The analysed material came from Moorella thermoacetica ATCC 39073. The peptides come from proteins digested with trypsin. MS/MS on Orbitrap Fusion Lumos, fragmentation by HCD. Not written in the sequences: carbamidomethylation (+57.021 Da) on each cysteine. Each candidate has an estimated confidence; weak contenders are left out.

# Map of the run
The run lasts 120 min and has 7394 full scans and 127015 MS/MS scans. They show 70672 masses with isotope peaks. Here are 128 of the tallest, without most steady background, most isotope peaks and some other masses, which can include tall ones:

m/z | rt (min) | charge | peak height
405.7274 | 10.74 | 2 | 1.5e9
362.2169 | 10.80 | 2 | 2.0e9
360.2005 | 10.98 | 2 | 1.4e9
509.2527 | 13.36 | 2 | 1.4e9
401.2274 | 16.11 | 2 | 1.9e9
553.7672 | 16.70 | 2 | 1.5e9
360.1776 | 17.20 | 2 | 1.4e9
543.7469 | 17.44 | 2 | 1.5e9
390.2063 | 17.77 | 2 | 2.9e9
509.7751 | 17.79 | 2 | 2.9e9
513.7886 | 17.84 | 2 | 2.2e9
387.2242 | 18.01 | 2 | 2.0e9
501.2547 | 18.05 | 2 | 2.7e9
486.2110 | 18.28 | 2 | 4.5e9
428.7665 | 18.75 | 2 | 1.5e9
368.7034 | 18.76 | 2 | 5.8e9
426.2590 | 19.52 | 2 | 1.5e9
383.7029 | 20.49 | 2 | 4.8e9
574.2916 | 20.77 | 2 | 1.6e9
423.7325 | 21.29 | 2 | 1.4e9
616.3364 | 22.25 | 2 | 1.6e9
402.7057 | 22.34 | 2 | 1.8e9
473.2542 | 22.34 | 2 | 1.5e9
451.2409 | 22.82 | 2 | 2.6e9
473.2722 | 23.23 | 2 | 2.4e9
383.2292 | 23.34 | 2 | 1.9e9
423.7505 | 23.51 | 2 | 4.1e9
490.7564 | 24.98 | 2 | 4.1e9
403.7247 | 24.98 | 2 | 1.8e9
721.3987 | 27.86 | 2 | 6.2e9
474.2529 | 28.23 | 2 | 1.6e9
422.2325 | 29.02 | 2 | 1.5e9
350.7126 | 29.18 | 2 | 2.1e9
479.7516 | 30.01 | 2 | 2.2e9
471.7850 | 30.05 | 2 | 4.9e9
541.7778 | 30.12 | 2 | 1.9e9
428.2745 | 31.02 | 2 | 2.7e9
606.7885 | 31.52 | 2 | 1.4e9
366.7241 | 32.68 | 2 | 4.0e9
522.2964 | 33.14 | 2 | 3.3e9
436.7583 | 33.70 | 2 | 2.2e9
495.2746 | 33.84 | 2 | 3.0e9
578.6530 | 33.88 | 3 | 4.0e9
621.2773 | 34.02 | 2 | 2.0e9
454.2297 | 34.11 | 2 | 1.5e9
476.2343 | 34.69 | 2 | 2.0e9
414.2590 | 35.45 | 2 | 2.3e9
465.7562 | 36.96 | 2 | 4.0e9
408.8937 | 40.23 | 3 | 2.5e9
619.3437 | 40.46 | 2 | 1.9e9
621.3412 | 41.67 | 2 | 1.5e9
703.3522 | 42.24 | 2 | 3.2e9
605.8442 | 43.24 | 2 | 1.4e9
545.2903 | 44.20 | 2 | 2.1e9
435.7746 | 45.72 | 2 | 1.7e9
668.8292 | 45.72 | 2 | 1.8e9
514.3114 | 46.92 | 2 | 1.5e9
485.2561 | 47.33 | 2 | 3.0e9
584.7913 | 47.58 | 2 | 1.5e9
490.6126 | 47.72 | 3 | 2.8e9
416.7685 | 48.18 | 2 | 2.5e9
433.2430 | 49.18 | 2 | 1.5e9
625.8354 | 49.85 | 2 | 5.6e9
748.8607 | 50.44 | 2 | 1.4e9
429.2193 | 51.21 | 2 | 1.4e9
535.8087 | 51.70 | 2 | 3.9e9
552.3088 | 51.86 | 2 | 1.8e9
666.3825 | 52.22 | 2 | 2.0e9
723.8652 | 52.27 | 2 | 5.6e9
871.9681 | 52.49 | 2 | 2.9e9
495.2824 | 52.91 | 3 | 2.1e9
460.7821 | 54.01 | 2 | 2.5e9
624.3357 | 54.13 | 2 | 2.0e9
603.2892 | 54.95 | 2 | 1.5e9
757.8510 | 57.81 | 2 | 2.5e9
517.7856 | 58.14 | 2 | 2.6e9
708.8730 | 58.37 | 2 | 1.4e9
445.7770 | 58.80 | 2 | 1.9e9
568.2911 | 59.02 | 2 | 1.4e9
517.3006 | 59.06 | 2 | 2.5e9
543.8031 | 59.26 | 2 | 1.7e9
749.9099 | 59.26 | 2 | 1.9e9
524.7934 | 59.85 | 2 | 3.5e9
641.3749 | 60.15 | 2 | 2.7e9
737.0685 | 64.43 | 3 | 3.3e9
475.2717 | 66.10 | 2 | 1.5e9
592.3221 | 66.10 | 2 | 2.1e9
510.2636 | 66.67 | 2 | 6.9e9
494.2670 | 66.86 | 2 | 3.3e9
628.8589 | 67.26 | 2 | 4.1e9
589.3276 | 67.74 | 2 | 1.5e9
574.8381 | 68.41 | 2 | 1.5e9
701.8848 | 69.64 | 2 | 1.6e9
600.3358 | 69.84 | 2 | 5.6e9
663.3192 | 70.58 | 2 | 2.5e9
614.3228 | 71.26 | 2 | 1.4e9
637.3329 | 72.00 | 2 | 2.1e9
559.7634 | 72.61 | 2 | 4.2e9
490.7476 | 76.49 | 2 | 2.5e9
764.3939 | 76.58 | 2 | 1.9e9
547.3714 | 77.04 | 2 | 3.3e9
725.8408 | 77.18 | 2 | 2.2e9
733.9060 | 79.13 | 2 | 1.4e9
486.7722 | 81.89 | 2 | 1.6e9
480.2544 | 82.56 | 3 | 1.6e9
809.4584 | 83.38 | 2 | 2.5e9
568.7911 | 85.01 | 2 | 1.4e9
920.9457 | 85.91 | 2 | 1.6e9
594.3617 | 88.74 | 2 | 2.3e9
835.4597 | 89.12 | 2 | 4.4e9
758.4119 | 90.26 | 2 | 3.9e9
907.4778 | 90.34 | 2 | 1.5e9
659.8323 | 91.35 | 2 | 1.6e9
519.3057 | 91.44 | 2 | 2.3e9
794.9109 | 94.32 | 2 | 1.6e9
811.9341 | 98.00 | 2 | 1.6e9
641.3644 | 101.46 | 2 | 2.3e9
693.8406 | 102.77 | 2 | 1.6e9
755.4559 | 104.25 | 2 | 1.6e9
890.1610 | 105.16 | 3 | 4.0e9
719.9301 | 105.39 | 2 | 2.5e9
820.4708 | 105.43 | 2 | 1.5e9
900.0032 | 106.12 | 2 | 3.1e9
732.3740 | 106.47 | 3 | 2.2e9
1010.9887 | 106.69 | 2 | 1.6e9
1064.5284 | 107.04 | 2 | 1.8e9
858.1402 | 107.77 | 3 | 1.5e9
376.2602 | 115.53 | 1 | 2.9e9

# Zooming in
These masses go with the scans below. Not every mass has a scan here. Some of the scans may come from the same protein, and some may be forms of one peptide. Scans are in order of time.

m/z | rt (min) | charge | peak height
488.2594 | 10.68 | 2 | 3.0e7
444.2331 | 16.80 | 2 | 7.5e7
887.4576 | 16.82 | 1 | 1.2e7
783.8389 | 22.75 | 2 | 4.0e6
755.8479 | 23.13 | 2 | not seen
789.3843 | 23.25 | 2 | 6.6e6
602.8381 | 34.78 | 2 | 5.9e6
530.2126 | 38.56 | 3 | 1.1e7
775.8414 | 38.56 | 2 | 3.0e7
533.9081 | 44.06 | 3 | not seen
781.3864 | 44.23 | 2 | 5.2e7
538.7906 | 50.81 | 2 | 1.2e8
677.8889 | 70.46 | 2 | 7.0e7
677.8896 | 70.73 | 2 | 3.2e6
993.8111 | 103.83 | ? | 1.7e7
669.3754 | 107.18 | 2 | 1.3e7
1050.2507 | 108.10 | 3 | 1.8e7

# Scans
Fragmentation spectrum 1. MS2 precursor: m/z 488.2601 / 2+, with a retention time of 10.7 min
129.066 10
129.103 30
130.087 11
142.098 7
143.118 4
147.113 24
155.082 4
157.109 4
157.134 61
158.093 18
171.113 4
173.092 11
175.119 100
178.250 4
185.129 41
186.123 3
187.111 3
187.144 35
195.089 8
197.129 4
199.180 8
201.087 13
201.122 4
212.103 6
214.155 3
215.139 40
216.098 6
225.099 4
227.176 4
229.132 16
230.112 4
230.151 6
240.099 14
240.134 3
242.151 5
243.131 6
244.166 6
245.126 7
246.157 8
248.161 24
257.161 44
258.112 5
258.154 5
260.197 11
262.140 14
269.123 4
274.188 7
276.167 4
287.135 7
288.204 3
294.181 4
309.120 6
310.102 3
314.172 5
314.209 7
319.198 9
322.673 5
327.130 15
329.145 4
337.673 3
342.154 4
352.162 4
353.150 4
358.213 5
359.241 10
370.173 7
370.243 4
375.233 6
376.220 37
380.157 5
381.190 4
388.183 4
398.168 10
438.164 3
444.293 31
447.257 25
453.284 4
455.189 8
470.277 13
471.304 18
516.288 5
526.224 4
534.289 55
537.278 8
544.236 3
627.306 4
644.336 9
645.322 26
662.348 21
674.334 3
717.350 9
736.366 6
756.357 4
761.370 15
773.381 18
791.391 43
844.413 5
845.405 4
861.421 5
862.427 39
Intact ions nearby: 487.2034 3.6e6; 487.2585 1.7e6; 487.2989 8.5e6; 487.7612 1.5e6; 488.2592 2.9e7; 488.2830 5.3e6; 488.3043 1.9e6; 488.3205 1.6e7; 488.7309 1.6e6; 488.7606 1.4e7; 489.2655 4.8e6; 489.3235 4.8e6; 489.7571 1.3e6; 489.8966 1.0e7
Peptide: LAEQSAGATK
Confidence: near certain, 99%
From: Methyl-accepting chemotaxis sensory transducer (Moth_0740, Q2RKI1)
Peaks accounted for:
129.103  y1-H2O
130.087  y1-NH3
147.113  y1
157.134  a2
185.129  b2
212.103  internal GAT-H2O
216.098  internal SAG
230.112  internal GAT
230.151  y2-H2O
248.161  y2
269.123  internal QSA-H2O
287.135  internal QSA
314.172  b3
319.198  y3
322.673  y7-H2O^2
329.145  internal AEQ
358.213  y4-H2O
376.220  y4
447.257  y5
534.289  y6
644.336  y7-H2O
645.322  y7-NH3
662.348  y7
773.381  y8-H2O
791.391  y8
844.413  y9-H2O
845.405  y9-NH3
862.427  y9

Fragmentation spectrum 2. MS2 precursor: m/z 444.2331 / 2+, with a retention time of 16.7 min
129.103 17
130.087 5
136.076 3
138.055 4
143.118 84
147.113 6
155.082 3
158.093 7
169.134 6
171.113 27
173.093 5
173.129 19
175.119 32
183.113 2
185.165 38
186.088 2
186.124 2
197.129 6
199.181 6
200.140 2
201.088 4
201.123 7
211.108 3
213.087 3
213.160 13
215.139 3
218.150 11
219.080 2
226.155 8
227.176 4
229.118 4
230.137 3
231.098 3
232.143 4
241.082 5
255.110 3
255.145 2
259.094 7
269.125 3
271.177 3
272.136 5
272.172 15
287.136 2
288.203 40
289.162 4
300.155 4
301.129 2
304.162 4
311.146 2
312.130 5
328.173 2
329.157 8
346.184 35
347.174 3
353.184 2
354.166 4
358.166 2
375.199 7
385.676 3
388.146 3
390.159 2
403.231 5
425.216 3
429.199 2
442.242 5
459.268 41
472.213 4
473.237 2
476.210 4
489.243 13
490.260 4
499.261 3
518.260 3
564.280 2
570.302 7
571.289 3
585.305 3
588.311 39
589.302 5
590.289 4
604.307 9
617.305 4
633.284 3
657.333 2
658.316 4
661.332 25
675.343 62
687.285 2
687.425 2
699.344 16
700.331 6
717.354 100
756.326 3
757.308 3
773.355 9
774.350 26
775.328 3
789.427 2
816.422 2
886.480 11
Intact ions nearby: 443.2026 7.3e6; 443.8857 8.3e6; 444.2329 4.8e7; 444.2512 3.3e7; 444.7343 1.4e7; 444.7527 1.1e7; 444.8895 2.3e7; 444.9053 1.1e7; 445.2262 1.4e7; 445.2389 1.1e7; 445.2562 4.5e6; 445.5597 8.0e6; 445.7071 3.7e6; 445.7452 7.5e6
Peptide: AVEELGNR
Confidence: near certain, 99%
From: Methyl-accepting chemotaxis sensory transducer (Moth_0740, Q2RKI1)
Peaks accounted for:
143.118  a2
158.093  y1-NH3
171.113  b2
175.119  y1
201.123  internal VE-CO
211.108  internal VE-H2O
229.118  internal VE
230.137  y4^2
231.098  internal EE-CO
241.082  internal EE-H2O
259.094  internal EE
272.136  y2-NH3
289.162  y2
300.155  b3
328.173  y3-H2O
329.157  y3-NH3
346.184  y3
429.199  b4
442.242  y4-NH3
459.268  y4
570.302  y5-H2O
571.289  y5-NH3
588.311  y5
699.344  y6-H2O
700.331  y6-NH3
717.354  y6
816.422  y7
Probable second peptide in the scan: IVANSDIR, 2+, precursor 444.25. Ions: b2 213.160, y2 288.203, y3 403.231, y4 490.260, y5 604.307, y6 675.343

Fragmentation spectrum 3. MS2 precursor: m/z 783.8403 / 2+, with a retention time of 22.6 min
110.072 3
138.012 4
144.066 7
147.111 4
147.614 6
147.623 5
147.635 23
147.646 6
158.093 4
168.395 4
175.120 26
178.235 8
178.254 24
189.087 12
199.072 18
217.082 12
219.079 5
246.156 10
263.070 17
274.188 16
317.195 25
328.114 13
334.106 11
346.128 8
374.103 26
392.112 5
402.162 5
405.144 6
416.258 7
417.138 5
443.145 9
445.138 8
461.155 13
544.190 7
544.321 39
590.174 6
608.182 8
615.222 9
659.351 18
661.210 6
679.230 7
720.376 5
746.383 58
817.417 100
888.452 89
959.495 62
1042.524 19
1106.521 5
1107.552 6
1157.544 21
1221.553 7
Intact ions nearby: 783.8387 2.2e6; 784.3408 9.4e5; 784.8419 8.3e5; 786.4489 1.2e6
Peptide: DTEDM(+15.99)AAASDQVAAR
Confidence: near certain, 99%
From: Methyl-accepting chemotaxis sensory transducer (Moth_0740, Q2RKI1)
Peaks accounted for:
158.093  y1-NH3
175.120  y1
189.087  a2
199.072  b2-H2O
217.082  b2
219.079  internal M(+15.99)A
246.156  y2
263.070  internal DM(+15.99)
317.195  y3
328.114  b3-H2O
334.106  internal DM(+15.99)A
346.128  b3
374.103  internal EDM(+15.99)-H2O
392.112  internal EDM(+15.99)
402.162  internal ASDQ
405.144  internal DM(+15.99)AA
416.258  y4
443.145  b4-H2O
461.155  b4
544.190  b5-CH4SO
544.321  y5
590.174  b5-H2O
608.182  b5
615.222  b6-CH4SO
659.351  y6
661.210  b6-H2O
679.230  b6
746.383  y7
817.417  y8
888.452  y9
959.495  y10
1042.524  y11-CH4SO
1106.521  y11
1221.553  y12

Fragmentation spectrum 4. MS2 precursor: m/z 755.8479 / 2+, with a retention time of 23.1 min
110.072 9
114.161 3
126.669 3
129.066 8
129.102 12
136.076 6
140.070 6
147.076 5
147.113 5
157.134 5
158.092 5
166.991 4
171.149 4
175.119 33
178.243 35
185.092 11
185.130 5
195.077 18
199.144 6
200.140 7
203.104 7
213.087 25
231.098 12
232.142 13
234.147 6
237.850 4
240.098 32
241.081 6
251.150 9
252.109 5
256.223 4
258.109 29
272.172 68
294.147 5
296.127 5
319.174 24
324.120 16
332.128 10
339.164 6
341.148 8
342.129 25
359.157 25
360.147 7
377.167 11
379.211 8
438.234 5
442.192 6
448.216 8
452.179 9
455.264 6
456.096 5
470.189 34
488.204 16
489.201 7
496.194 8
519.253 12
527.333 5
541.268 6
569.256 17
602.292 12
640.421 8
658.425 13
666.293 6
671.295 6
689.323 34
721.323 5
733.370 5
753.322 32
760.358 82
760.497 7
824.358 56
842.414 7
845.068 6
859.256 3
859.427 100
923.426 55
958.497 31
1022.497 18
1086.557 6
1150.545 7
Peptide: ETEQVVASM(+15.99)AEGSR as its M+1 isotope
Confidence: near certain, 99%
From: Methyl-accepting chemotaxis sensory transducer (Moth_0740, Q2RKI1)
Peaks accounted for:
158.092  y1-NH3
175.119  y1
203.104  a2
213.087  b2-H2O
231.098  b2
240.098  internal AEG-H2O
258.109  internal AEG
319.174  y3
341.148  internal TEQ-H2O
342.129  b3-H2O
359.157  internal TEQ
377.167  y7^2
448.216  y4
470.189  b4-H2O
488.204  b4
519.253  y5
569.256  b5-H2O
602.292  y6-CH4SO
666.293  y6
689.323  y7-CH4SO
753.322  y7
760.358  y8-CH4SO
824.358  y8
859.427  y9-CH4SO
923.426  y9
958.497  y10-CH4SO
1022.497  y10
1086.557  y11-CH4SO
1150.545  y11

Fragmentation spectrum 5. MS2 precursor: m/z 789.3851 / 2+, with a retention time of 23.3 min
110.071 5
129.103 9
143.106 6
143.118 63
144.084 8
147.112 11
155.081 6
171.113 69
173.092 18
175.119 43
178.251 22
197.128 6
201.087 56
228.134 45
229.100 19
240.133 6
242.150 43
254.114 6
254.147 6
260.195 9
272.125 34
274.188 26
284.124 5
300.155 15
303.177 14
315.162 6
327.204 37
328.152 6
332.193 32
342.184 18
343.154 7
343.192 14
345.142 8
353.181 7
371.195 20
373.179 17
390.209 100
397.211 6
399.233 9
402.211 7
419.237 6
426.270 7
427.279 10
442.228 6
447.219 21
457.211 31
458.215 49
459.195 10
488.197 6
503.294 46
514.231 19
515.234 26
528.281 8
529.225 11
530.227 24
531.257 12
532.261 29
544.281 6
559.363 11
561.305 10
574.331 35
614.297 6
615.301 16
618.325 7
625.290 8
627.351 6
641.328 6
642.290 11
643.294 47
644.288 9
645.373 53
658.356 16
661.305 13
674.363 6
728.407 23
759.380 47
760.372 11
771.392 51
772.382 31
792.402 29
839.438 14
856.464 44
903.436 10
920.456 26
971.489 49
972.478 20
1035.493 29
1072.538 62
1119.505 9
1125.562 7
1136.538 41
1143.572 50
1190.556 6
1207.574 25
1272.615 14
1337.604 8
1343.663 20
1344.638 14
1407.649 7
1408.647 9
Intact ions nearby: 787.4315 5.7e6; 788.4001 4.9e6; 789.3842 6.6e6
Peptide: AVAEATDQM(+15.99)AAISQR
Confidence: near certain, 99%
From: Methyl-accepting chemotaxis sensory transducer (Moth_0740, Q2RKI1)
Peaks accounted for:
143.118  a2
171.113  b2
175.119  y1
242.150  b3
254.114  internal AEA-H2O
272.125  internal AEA
300.155  internal VAE
303.177  y2
345.142  internal TDQ
353.181  b4-H2O
371.195  b4
373.179  y3-NH3
390.209  y3
442.228  b5
503.294  y4
574.331  y5
627.351  y6-H2O
645.373  y6
728.407  y7-CH4SO
792.402  y7
856.464  y8-CH4SO
903.436  y8-NH3
920.456  y8
971.489  y9-CH4SO
1035.493  y9
1072.538  y10-CH4SO
1119.505  y10-NH3
1136.538  y10
1143.572  y11-CH4SO
1190.556  y11-NH3
1207.574  y11
1272.615  y12-CH4SO
1343.663  y13-CH4SO
1407.649  y13
1408.647  y13 13C

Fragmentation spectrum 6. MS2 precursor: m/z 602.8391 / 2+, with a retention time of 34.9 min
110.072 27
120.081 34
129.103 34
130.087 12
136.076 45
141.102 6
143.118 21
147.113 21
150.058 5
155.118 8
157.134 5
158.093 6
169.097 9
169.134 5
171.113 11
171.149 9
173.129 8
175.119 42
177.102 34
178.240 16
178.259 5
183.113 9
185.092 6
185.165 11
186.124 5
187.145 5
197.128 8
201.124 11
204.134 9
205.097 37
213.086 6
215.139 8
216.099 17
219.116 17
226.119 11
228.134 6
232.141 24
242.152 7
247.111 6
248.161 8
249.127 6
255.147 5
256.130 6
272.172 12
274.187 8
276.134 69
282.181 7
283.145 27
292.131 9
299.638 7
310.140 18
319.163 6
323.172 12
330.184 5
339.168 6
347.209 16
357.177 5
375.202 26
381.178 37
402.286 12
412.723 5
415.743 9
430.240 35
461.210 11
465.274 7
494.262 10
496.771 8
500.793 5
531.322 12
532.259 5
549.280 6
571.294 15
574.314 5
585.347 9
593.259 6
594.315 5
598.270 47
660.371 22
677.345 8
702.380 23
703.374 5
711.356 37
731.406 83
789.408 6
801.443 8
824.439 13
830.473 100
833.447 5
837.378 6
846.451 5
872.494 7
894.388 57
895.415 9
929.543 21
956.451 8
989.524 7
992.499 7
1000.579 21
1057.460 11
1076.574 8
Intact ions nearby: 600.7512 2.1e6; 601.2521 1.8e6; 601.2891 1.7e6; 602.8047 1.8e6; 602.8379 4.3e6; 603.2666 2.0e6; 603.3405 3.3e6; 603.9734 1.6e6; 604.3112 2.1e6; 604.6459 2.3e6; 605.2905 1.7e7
Peptide: GFAVVAEEVRK
Confidence: near certain, 99%
From: Methyl-accepting chemotaxis sensory transducer (Moth_0740, Q2RKI1)
Peaks accounted for:
120.081  Imm-F
129.103  y1-H2O
130.087  y1-NH3
147.113  y1
177.102  a2
205.097  b2
276.134  b3
347.209  a4
375.202  b4
402.286  y3
415.743  y7^2
465.274  y8^2
500.793  y9^2
531.322  y4
660.371  y5
731.406  y6
830.473  y7
929.543  y8
1000.579  y9

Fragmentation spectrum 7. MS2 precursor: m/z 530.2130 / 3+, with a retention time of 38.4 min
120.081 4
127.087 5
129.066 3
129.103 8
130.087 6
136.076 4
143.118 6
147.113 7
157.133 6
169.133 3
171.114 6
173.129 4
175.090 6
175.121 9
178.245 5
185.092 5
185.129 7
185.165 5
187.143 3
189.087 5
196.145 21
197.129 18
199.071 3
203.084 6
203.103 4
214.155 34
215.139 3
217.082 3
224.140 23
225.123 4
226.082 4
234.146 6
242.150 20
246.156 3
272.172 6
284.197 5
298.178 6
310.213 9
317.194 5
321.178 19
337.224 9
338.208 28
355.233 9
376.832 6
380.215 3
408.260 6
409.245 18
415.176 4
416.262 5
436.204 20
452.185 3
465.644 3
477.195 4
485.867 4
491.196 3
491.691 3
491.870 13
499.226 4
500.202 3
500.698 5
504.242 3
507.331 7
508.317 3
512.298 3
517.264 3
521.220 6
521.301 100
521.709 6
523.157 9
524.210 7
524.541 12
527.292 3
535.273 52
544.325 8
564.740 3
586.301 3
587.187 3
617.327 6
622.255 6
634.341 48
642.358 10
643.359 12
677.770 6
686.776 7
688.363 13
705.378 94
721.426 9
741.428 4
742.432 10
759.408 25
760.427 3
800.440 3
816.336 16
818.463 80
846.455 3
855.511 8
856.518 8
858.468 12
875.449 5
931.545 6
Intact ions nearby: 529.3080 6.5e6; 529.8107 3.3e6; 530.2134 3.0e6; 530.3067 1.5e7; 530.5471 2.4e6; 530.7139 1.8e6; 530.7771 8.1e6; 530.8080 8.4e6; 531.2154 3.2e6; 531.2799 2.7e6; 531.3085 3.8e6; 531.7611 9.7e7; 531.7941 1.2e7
Peptide: DTEDMAAASDQVAAR plus a calcium ion in place of two protons (+37.947 Da), site not determined
Confidence: toss-up, 40%
From: Methyl-accepting chemotaxis sensory transducer (Moth_0740, Q2RKI1), if the peptide is right
Peaks accounted for:
175.121  y1
189.087  a2
199.071  b2-H2O
217.082  b2
246.156  y2
317.194  y3
415.176  y12^3
416.262  y4
491.870  y14^3
499.226  y10^2
524.210  p-H2O^3
524.541  p-NH3^3
527.292  y5-NH3
544.325  y5
564.740  y11^2
622.255  y12^2
677.770  y13-H2O^2
686.776  y13^2

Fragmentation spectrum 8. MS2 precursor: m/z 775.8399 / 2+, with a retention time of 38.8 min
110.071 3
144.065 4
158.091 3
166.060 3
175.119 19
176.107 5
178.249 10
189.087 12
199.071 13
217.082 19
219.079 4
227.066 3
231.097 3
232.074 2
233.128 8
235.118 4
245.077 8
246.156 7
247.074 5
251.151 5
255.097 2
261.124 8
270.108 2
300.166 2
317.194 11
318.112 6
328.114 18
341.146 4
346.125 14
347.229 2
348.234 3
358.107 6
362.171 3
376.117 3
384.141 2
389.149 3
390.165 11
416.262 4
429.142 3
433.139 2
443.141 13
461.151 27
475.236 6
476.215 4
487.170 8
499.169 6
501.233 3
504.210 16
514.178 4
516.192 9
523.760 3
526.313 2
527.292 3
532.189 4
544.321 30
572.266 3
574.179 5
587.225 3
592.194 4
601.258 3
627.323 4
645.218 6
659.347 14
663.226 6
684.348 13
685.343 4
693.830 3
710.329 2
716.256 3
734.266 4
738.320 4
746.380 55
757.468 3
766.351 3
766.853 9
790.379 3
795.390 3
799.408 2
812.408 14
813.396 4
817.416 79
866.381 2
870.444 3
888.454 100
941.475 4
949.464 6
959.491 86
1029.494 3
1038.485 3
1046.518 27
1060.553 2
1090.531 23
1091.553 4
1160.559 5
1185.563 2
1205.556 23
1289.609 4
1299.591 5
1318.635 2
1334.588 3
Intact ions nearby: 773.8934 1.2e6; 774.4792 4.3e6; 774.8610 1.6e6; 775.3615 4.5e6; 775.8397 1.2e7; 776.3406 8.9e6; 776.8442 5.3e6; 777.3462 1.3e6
Relative to scan 3, this peptide measures about 16.00 Da lighter. The peaks in common include that scan's y3, y4, y5, y6, y7, y8, y9 and y10. Moved by the same mass: scan 3's b5 to 592.194, b6 to 663.226, y11 to 1090.531, y12 to 1205.556.
Peptide: DTEDMAAASDQVAAR
Confidence: near certain, 99%
From: Methyl-accepting chemotaxis sensory transducer (Moth_0740, Q2RKI1)
Peaks accounted for:
158.091  y1-NH3
175.119  y1
189.087  a2
199.071  b2-H2O
217.082  b2
219.079  internal DM-CO
227.066  internal ED-H2O
231.097  internal TE
245.077  internal ED
246.156  y2
247.074  internal DM
300.166  y3-NH3
317.194  y3
318.112  internal DMA
328.114  b3-H2O
346.125  b3
358.107  internal EDM-H2O
376.117  internal EDM
389.149  internal DMAA
416.262  y4
443.141  b4-H2O
461.151  b4
527.292  y5-NH3
544.321  y5
574.179  b5-H2O
592.194  b5
645.218  b6-H2O
659.347  y6
663.226  b6
716.256  b7-H2O
734.266  b7
746.380  y7
799.408  y8-H2O
817.416  y8
870.444  y9-H2O
888.454  y9
941.475  y10-H2O
959.491  y10
1090.531  y11
1205.556  y12

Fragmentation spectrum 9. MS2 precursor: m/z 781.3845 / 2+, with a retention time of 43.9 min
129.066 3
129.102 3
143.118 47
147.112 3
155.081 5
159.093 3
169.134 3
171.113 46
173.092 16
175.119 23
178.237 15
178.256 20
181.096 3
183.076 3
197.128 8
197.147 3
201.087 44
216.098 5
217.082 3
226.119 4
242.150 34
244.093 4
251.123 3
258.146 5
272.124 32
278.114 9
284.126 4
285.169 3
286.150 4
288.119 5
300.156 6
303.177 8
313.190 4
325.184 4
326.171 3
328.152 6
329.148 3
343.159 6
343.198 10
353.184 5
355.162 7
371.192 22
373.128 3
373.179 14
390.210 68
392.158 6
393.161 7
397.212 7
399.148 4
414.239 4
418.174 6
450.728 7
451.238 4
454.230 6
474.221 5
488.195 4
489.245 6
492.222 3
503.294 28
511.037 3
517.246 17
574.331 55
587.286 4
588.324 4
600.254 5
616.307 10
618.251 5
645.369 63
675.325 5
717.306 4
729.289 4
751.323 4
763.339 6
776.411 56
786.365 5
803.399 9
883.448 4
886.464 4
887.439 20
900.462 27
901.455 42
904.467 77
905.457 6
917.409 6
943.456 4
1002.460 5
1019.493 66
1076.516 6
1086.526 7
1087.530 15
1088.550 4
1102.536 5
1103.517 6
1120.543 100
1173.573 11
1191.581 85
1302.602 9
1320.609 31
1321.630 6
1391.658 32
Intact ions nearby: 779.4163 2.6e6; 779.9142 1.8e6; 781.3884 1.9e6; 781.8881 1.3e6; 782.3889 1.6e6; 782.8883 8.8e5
Compared with scan 5, this peptide measures about 16.00 Da lighter. Recurring here: scan 5's b3, b4, y1, y2, y3, y4, y5 and y6. Shifted by that mass: scan 5's y7 to 776.411, y8 to 904.467, y9 to 1019.493, y10 to 1120.543, y11 to 1191.581.
Peptide: AVAEATDQMAAISQR
Confidence: near certain, 99%
From: Methyl-accepting chemotaxis sensory transducer (Moth_0740, Q2RKI1)
Peaks accounted for:
143.118  a2
155.081  internal AT-H2O
171.113  b2
173.092  internal AT
175.119  y1
183.076  internal AE-H2O
201.087  internal AE
216.098  internal SQ
217.082  internal TD
242.150  b3
244.093  internal DQ
272.124  internal AEA
285.169  y2-H2O
286.150  y2-NH3
288.119  internal ATD
300.156  internal VAE
303.177  y2
343.198  a4
353.184  b4-H2O
371.192  b4
373.179  y3-NH3
390.210  y3
503.294  y4
574.331  y5
587.286  y11-H2O^2
645.369  y6
776.411  y7
786.365  b8
886.464  y8-H2O
887.439  y8-NH3
904.467  y8
917.409  b9
1002.460  y9-NH3
1019.493  y9
1102.536  y10-H2O
1103.517  y10-NH3
1120.543  y10
1173.573  y11-H2O
1191.581  y11
1302.602  y12-H2O
1391.658  y13

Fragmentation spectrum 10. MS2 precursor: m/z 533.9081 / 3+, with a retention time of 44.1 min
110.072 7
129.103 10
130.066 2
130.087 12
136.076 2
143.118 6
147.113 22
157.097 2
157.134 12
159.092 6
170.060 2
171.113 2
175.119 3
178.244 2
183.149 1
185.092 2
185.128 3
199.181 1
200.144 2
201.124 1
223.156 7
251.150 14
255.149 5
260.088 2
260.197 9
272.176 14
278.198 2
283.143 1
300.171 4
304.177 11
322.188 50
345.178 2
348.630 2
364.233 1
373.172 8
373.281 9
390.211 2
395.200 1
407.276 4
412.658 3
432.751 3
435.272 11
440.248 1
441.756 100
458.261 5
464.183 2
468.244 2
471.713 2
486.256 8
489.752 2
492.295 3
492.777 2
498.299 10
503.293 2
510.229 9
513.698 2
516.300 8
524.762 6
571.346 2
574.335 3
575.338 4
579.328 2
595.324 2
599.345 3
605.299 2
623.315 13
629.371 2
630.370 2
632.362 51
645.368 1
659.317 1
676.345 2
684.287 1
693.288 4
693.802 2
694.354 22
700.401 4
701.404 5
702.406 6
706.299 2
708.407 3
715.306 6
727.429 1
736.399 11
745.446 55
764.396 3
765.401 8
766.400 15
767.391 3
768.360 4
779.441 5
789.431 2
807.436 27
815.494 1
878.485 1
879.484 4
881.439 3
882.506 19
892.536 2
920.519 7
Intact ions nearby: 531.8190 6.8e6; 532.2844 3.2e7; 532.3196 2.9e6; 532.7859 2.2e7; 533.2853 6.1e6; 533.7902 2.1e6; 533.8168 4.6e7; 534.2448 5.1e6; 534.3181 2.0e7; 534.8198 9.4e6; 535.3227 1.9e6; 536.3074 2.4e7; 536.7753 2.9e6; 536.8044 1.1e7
Peptide: AVAEATDQMAAISQR, carrying a calcium ion in place of two protons (+37.947 Da) at an undetermined site
Confidence: long shot, 30%
From: Methyl-accepting chemotaxis sensory transducer (Moth_0740, Q2RKI1), if the peptide is right
Peaks accounted for:
143.118  a2
171.113  b2
175.119  y1
390.211  y3
503.293  y4
510.229  y14^3
574.335  y5
645.368  y6
706.299  y13-H2O^2
715.306  y13^2

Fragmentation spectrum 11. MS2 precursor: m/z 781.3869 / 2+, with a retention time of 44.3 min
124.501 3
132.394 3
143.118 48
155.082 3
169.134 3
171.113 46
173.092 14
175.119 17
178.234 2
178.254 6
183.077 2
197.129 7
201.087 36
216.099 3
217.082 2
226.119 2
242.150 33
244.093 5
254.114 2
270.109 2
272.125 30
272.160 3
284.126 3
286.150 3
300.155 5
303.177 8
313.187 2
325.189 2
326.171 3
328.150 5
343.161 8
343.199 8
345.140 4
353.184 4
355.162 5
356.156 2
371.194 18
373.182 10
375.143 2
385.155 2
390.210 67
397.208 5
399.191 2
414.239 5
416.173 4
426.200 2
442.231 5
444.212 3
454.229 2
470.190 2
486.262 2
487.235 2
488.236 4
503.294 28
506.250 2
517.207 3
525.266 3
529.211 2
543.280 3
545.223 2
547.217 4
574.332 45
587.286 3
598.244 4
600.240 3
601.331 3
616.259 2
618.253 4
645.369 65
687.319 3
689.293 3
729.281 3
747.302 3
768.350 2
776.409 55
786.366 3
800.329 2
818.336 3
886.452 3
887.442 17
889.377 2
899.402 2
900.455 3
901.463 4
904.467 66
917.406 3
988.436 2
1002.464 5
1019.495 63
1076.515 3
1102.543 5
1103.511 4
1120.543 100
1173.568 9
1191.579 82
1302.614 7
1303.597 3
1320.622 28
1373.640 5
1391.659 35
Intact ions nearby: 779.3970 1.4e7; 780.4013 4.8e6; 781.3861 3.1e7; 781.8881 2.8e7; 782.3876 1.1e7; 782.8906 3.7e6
Same precursor as scan 9 and at about the same time. Shared peaks include that scan's y5, y6, y7, y8, y9, y10, y11 and y13.
Peptide: AVAEATDQMAAISQR
Confidence: near certain, 99%
From: Methyl-accepting chemotaxis sensory transducer (Moth_0740, Q2RKI1)
Peaks accounted for:
143.118  a2
155.082  internal AT-H2O
171.113  b2
173.092  internal AT
175.119  y1
183.077  internal AE-H2O
201.087  internal AE
216.099  internal SQ
217.082  internal TD
242.150  b3
244.093  internal DQ
254.114  internal AEA-H2O
272.125  internal AEA
272.160  internal AIS
286.150  y2-NH3
300.155  internal VAE
303.177  y2
343.199  a4
345.140  internal TDQ
353.184  b4-H2O
371.194  b4
373.182  y3-NH3
390.210  y3
442.231  b5
503.294  y4
525.266  b6-H2O
543.280  b6
574.332  y5
587.286  y11-H2O^2
645.369  y6
768.350  b8-H2O
776.409  y7
786.366  b8
886.452  y8-H2O
887.442  y8-NH3
904.467  y8
917.406  b9
988.436  b10
1002.464  y9-NH3
1019.495  y9
1103.511  y10-NH3
1120.543  y10
1173.568  y11-H2O
1191.579  y11
1302.614  y12-H2O
1303.597  y12-NH3
1320.622  y12
1373.640  y13-H2O
1391.659  y13

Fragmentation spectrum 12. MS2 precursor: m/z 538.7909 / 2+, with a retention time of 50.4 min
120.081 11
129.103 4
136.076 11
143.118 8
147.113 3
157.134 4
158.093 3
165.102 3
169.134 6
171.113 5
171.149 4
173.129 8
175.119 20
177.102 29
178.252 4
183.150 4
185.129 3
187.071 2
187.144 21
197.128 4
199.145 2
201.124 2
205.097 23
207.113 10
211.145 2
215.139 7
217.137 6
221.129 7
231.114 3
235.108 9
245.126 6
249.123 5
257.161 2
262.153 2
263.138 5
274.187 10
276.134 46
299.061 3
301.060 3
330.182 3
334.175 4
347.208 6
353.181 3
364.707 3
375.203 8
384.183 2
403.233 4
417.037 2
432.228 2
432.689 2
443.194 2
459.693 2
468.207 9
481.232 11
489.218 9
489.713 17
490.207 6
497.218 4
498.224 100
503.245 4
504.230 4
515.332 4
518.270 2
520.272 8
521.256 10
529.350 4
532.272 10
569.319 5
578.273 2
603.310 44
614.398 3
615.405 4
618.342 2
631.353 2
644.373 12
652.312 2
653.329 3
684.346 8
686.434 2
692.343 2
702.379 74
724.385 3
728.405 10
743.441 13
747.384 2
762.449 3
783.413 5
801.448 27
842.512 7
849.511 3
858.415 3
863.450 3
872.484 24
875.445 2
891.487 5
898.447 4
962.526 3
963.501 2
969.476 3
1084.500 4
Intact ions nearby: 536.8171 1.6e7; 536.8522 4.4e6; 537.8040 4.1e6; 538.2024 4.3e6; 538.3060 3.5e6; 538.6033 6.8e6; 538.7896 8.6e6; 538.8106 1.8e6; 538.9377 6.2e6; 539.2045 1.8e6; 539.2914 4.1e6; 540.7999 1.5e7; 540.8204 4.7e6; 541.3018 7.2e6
Against scan 6, this peptide measures about 128.10 Da lighter. The peaks in common include scan 6's b2, b3 and b4. Shifted by that mass: that scan's y3 to 274.187 (y2 here), y4 to 403.233 (y3 here), y5 to 532.272 (y4 here), y6 to 603.310 (y5 here), y7 to 702.379 (y6 here).
Peptide: GFAVVAEEVR
Confidence: near certain, 99%
From: Methyl-accepting chemotaxis sensory transducer (Moth_0740, Q2RKI1)
Peaks accounted for:
120.081  Imm-F
158.093  y1-NH3
175.119  y1
177.102  a2
205.097  b2
257.161  y2-NH3
274.187  y2
276.134  b3
347.208  a4
375.203  b4
403.233  y3
532.272  y4
603.310  y5
702.379  y6
801.448  y7
872.484  y8
Probable second peptide in the scan: TILMADADVDGSHIR, 3+, precursor 538.60. Ions: b2 215.139, y5 569.319, y6 684.346, y7 783.413, y9 969.476, y10 1084.500

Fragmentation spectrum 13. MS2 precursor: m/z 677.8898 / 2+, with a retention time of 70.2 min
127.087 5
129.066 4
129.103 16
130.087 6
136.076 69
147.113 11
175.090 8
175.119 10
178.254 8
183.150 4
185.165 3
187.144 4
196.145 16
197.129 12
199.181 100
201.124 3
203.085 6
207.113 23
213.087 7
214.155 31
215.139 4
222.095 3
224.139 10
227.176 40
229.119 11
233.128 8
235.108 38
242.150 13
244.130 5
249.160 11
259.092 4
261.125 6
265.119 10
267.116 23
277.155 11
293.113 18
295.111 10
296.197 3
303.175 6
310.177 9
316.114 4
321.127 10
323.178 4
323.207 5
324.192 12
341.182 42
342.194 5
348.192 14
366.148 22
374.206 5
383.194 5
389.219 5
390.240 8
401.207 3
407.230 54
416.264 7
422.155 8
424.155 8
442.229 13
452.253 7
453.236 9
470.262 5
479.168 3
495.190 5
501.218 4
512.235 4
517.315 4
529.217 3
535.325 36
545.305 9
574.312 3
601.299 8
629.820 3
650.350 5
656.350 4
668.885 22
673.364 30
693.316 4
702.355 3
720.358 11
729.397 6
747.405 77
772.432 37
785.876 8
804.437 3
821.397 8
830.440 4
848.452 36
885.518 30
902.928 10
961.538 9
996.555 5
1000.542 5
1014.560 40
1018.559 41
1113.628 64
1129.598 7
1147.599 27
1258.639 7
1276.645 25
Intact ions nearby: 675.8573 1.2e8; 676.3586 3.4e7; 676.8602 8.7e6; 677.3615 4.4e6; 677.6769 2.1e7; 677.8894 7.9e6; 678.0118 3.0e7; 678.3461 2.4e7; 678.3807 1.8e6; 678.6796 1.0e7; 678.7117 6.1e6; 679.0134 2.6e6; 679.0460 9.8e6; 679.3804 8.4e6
Peptide: QIVELVQEIQR
Confidence: near certain, 99%
From: Methyl-accepting chemotaxis sensory transducer (Moth_0740, Q2RKI1)
Peaks accounted for:
175.119  y1
214.155  a2
224.139  b2-H2O
242.150  b2
303.175  y2
323.207  b3-H2O
324.192  b3-NH3
416.264  y3
452.253  b4-H2O
453.236  b4-NH3
470.262  b4
545.305  y4
668.885  p-H2O^2
673.364  y5
772.432  y6
885.518  y7
996.555  y8-H2O
1014.560  y8
1113.628  y9
Probable second peptide in the scan: ILYAMYEEGLTPDKPYK, 3+, precursor 677.68. Ions: y1 147.113, b2 227.176, y2 310.177, b3 390.240, y3 407.230, y4 535.325, y5 650.350, y6 747.405, y7 848.452, y8 961.538, y9 1018.559, y10 1147.599, y11 1276.645

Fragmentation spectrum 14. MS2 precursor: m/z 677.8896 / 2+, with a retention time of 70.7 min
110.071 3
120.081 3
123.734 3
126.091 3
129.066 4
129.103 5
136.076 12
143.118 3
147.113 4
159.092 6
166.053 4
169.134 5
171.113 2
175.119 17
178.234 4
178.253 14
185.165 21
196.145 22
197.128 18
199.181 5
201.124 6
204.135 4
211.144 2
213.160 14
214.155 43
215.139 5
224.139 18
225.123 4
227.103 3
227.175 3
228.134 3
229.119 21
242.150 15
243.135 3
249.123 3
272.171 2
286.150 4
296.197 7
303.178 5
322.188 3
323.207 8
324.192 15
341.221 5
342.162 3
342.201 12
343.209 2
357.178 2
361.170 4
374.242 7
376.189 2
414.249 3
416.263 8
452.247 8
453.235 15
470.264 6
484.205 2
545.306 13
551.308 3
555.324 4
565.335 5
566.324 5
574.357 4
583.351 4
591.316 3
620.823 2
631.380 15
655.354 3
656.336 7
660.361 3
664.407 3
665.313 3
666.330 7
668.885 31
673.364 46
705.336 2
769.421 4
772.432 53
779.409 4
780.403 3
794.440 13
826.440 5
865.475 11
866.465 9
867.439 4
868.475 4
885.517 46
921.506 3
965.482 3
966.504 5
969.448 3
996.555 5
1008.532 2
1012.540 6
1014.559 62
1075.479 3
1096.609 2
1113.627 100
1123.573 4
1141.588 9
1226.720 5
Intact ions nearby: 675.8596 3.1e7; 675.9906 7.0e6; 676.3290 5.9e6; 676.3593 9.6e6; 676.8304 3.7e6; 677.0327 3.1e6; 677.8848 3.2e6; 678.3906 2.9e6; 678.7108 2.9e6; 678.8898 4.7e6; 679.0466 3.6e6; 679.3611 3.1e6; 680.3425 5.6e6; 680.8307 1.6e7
The same precursor as scan 13 and at about the same time. Recurring here: scan 13's y2, y3, y4, y5, y6, y7, y8 and y9.
Peptide: QIVELVQEIQR
Confidence: near certain, 99%
From: Methyl-accepting chemotaxis sensory transducer (Moth_0740, Q2RKI1)
Peaks accounted for:
175.119  y1
185.165  internal IV-CO
201.124  internal VE-CO
213.160  internal IV
214.155  a2
215.139  internal EL-CO
224.139  b2-H2O
225.123  b2-NH3
228.134  internal VQ
229.119  internal VE
242.150  b2
243.135  internal EL
286.150  y2-NH3
303.178  y2
323.207  b3-H2O
324.192  b3-NH3
341.221  b3
342.201  internal IVE
357.178  internal VQE
416.263  y3
452.247  b4-H2O
453.235  b4-NH3
470.264  b4
545.306  y4
565.335  b5-H2O
566.324  b5-NH3
583.351  b5
655.354  y5-H2O
656.336  y5-NH3
664.407  b6-H2O
668.885  p-H2O^2
673.364  y5
772.432  y6
885.517  y7
921.506  b8-H2O
996.555  y8-H2O
1014.559  y8
1096.609  y9-NH3
1113.627  y9
1226.720  y10

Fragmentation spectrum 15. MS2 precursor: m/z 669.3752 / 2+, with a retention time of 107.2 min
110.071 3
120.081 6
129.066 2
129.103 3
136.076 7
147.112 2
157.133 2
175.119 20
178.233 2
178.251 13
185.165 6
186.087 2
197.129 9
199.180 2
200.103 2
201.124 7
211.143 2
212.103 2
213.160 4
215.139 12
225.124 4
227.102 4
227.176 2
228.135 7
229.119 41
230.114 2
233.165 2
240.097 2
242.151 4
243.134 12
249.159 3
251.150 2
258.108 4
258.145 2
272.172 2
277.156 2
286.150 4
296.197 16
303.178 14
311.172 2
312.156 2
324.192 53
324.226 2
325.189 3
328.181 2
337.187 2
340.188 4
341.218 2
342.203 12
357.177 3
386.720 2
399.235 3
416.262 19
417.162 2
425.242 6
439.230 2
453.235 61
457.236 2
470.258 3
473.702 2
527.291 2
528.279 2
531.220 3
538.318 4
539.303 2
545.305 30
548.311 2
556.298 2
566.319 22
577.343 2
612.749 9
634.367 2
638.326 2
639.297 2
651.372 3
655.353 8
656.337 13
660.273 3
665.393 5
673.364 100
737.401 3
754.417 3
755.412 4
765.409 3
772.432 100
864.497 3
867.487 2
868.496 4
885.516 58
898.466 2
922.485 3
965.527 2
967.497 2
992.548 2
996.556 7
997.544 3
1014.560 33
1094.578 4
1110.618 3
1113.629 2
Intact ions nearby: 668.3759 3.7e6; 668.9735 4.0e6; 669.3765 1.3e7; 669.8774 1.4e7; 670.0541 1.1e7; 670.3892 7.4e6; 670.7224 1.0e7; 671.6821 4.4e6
Compared with scan 14, the neutral mass is about 17.03 Da lighter. The peaks in common include scan 14's y2, y3, y4, y5, y6, y7, y8 and y9. Shifted by that mass: that scan's b2 to 225.124, b3 to 324.192, b4 to 453.235, b5 to 566.319.
Peptide: (-17.03)-QIVELVQEIQR
Confidence: near certain, 99%
From: Methyl-accepting chemotaxis sensory transducer (Moth_0740, Q2RKI1)
Peaks accounted for:
175.119  y1
185.165  internal IV-CO
197.129  a2
201.124  internal VE-CO
213.160  internal IV
215.139  internal EL-CO
225.124  b2
228.135  internal VQ
229.119  internal VE
230.114  internal QE-CO
240.097  internal QE-H2O
242.151  internal IQ
243.134  internal EL
258.108  internal QE
286.150  y2-NH3
296.197  a3
303.178  y2
324.192  b3
328.181  y5-H2O^2
337.187  y5^2
341.218  internal LVQ
342.203  internal IVE
357.177  internal VQE
386.720  y6^2
399.235  y3-NH3
416.262  y3
425.242  a4
453.235  b4
470.258  internal ELVQ
527.291  y4-H2O
528.279  y4-NH3
545.305  y4
548.311  b5-H2O
566.319  b5
655.353  y5-H2O
656.337  y5-NH3
665.393  b6
673.364  y5
754.417  y6-H2O
755.412  y6-NH3
772.432  y6
868.496  y7-NH3
885.516  y7
922.485  b8
996.556  y8-H2O
1014.560  y8
1113.629  y9

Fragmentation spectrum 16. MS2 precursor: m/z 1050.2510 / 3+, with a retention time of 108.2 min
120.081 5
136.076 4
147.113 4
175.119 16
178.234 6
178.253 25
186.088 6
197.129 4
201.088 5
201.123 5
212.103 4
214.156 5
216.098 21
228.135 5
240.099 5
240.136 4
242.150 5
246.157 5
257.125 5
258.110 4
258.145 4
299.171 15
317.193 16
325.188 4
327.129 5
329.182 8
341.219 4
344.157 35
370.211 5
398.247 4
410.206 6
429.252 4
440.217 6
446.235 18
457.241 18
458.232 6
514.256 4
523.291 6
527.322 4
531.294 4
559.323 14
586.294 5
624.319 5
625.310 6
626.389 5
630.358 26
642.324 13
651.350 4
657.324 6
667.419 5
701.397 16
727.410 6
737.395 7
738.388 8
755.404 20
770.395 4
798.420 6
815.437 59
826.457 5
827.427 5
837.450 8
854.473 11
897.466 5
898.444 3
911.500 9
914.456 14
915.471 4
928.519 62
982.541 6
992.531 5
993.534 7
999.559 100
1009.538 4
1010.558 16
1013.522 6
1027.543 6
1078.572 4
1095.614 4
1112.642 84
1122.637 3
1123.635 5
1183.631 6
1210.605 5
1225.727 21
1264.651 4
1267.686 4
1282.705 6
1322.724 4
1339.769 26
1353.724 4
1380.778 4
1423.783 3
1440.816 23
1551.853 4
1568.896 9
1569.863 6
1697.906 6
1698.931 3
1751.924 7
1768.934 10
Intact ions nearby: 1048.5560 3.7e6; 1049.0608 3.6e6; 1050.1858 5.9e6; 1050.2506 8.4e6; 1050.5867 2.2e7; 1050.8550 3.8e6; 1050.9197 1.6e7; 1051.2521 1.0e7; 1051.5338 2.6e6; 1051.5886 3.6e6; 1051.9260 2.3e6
Peptide: SQQIGQIVGVISGIAEQTNLLALNAAIEAAR
Confidence: near certain, 99%
From: Methyl-accepting chemotaxis sensory transducer (Moth_0740, Q2RKI1)
Peaks accounted for:
175.119  y1
186.088  internal GQ
201.088  internal AE
201.123  internal IS
214.156  internal QI-CO
216.098  b2
228.135  internal NL
240.099  internal EQ-H2O
240.136  internal ISG-H2O
242.150  internal QI
246.157  y2
257.125  internal QQ
258.110  internal EQ
258.145  internal ISG
299.171  internal QIG
317.193  y3
327.129  b3-NH3
329.182  internal TNL
341.219  internal QIV
344.157  b3
370.211  internal QQI
440.217  b4-NH3
446.235  y4
457.241  b4
514.256  b5
559.323  y5
630.358  y6
642.324  b6
701.397  y7
727.410  a7
737.395  b7-H2O
755.404  b7
815.437  y8
837.450  b8-NH3
854.473  b8
911.500  b9
928.519  y9
982.541  y10-NH3
993.534  b10-NH3
999.559  y10
1010.558  b10
1095.614  y11-NH3
1112.642  y11
1123.635  b11
1225.727  y12
1339.769  y13
1380.778  b14
1423.783  y14-NH3
1440.816  y14
1551.853  y15-NH3
1697.906  y16
1751.924  y17-NH3

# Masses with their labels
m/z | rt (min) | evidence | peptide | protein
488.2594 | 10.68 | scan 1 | LAEQSAGATK | Methyl-accepting chemotaxis sensory transducer (Q2RKI1)
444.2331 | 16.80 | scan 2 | AVEELGNR | Methyl-accepting chemotaxis sensory transducer (Q2RKI1)
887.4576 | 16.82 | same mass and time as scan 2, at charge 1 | AVEELGNR | Methyl-accepting chemotaxis sensory transducer (Q2RKI1)
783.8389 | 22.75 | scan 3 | DTEDM(+15.99)AAASDQVAAR | Methyl-accepting chemotaxis sensory transducer (Q2RKI1)
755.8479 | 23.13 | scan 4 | ETEQVVASM(+15.99)AEGSR as its M+1 isotope | Methyl-accepting chemotaxis sensory transducer (Q2RKI1)
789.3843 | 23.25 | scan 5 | AVAEATDQM(+15.99)AAISQR | Methyl-accepting chemotaxis sensory transducer (Q2RKI1)
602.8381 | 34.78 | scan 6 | GFAVVAEEVRK | Methyl-accepting chemotaxis sensory transducer (Q2RKI1)
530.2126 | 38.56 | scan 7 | DTEDMAAASDQVAAR with a calcium ion in place of two protons (+37.947 Da); the site is not settled (only a guess) | Methyl-accepting chemotaxis sensory transducer (Q2RKI1), if the peptide is right
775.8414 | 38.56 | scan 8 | DTEDMAAASDQVAAR | Methyl-accepting chemotaxis sensory transducer (Q2RKI1)
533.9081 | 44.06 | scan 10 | AVAEATDQMAAISQR with a calcium ion in place of two protons (+37.947 Da) (unlocalised) (only a guess) | Methyl-accepting chemotaxis sensory transducer (Q2RKI1), if the peptide is right
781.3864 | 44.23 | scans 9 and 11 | AVAEATDQMAAISQR | Methyl-accepting chemotaxis sensory transducer (Q2RKI1)
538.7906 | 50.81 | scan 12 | GFAVVAEEVR | Methyl-accepting chemotaxis sensory transducer (Q2RKI1)
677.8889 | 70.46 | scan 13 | QIVELVQEIQR | Methyl-accepting chemotaxis sensory transducer (Q2RKI1)
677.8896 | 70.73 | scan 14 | QIVELVQEIQR | Methyl-accepting chemotaxis sensory transducer (Q2RKI1)
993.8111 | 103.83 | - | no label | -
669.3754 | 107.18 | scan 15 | (-17.03)-QIVELVQEIQR | Methyl-accepting chemotaxis sensory transducer (Q2RKI1)
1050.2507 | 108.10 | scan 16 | SQQIGQIVGVISGIAEQTNLLALNAAIEAAR | Methyl-accepting chemotaxis sensory transducer (Q2RKI1)

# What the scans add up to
- Scans 1, 2, 3, 4, 5, 6, 8, 9, 11, 12, 13, 14, 15 and 16: 9 peptides of Methyl-accepting chemotaxis sensory transducer (Moth_0740, Q2RKI1). These scans cover residues 359-373, 380-394, 401-439 and 446-491 of its 596 residues. Scans 7 and 10 may belong here too.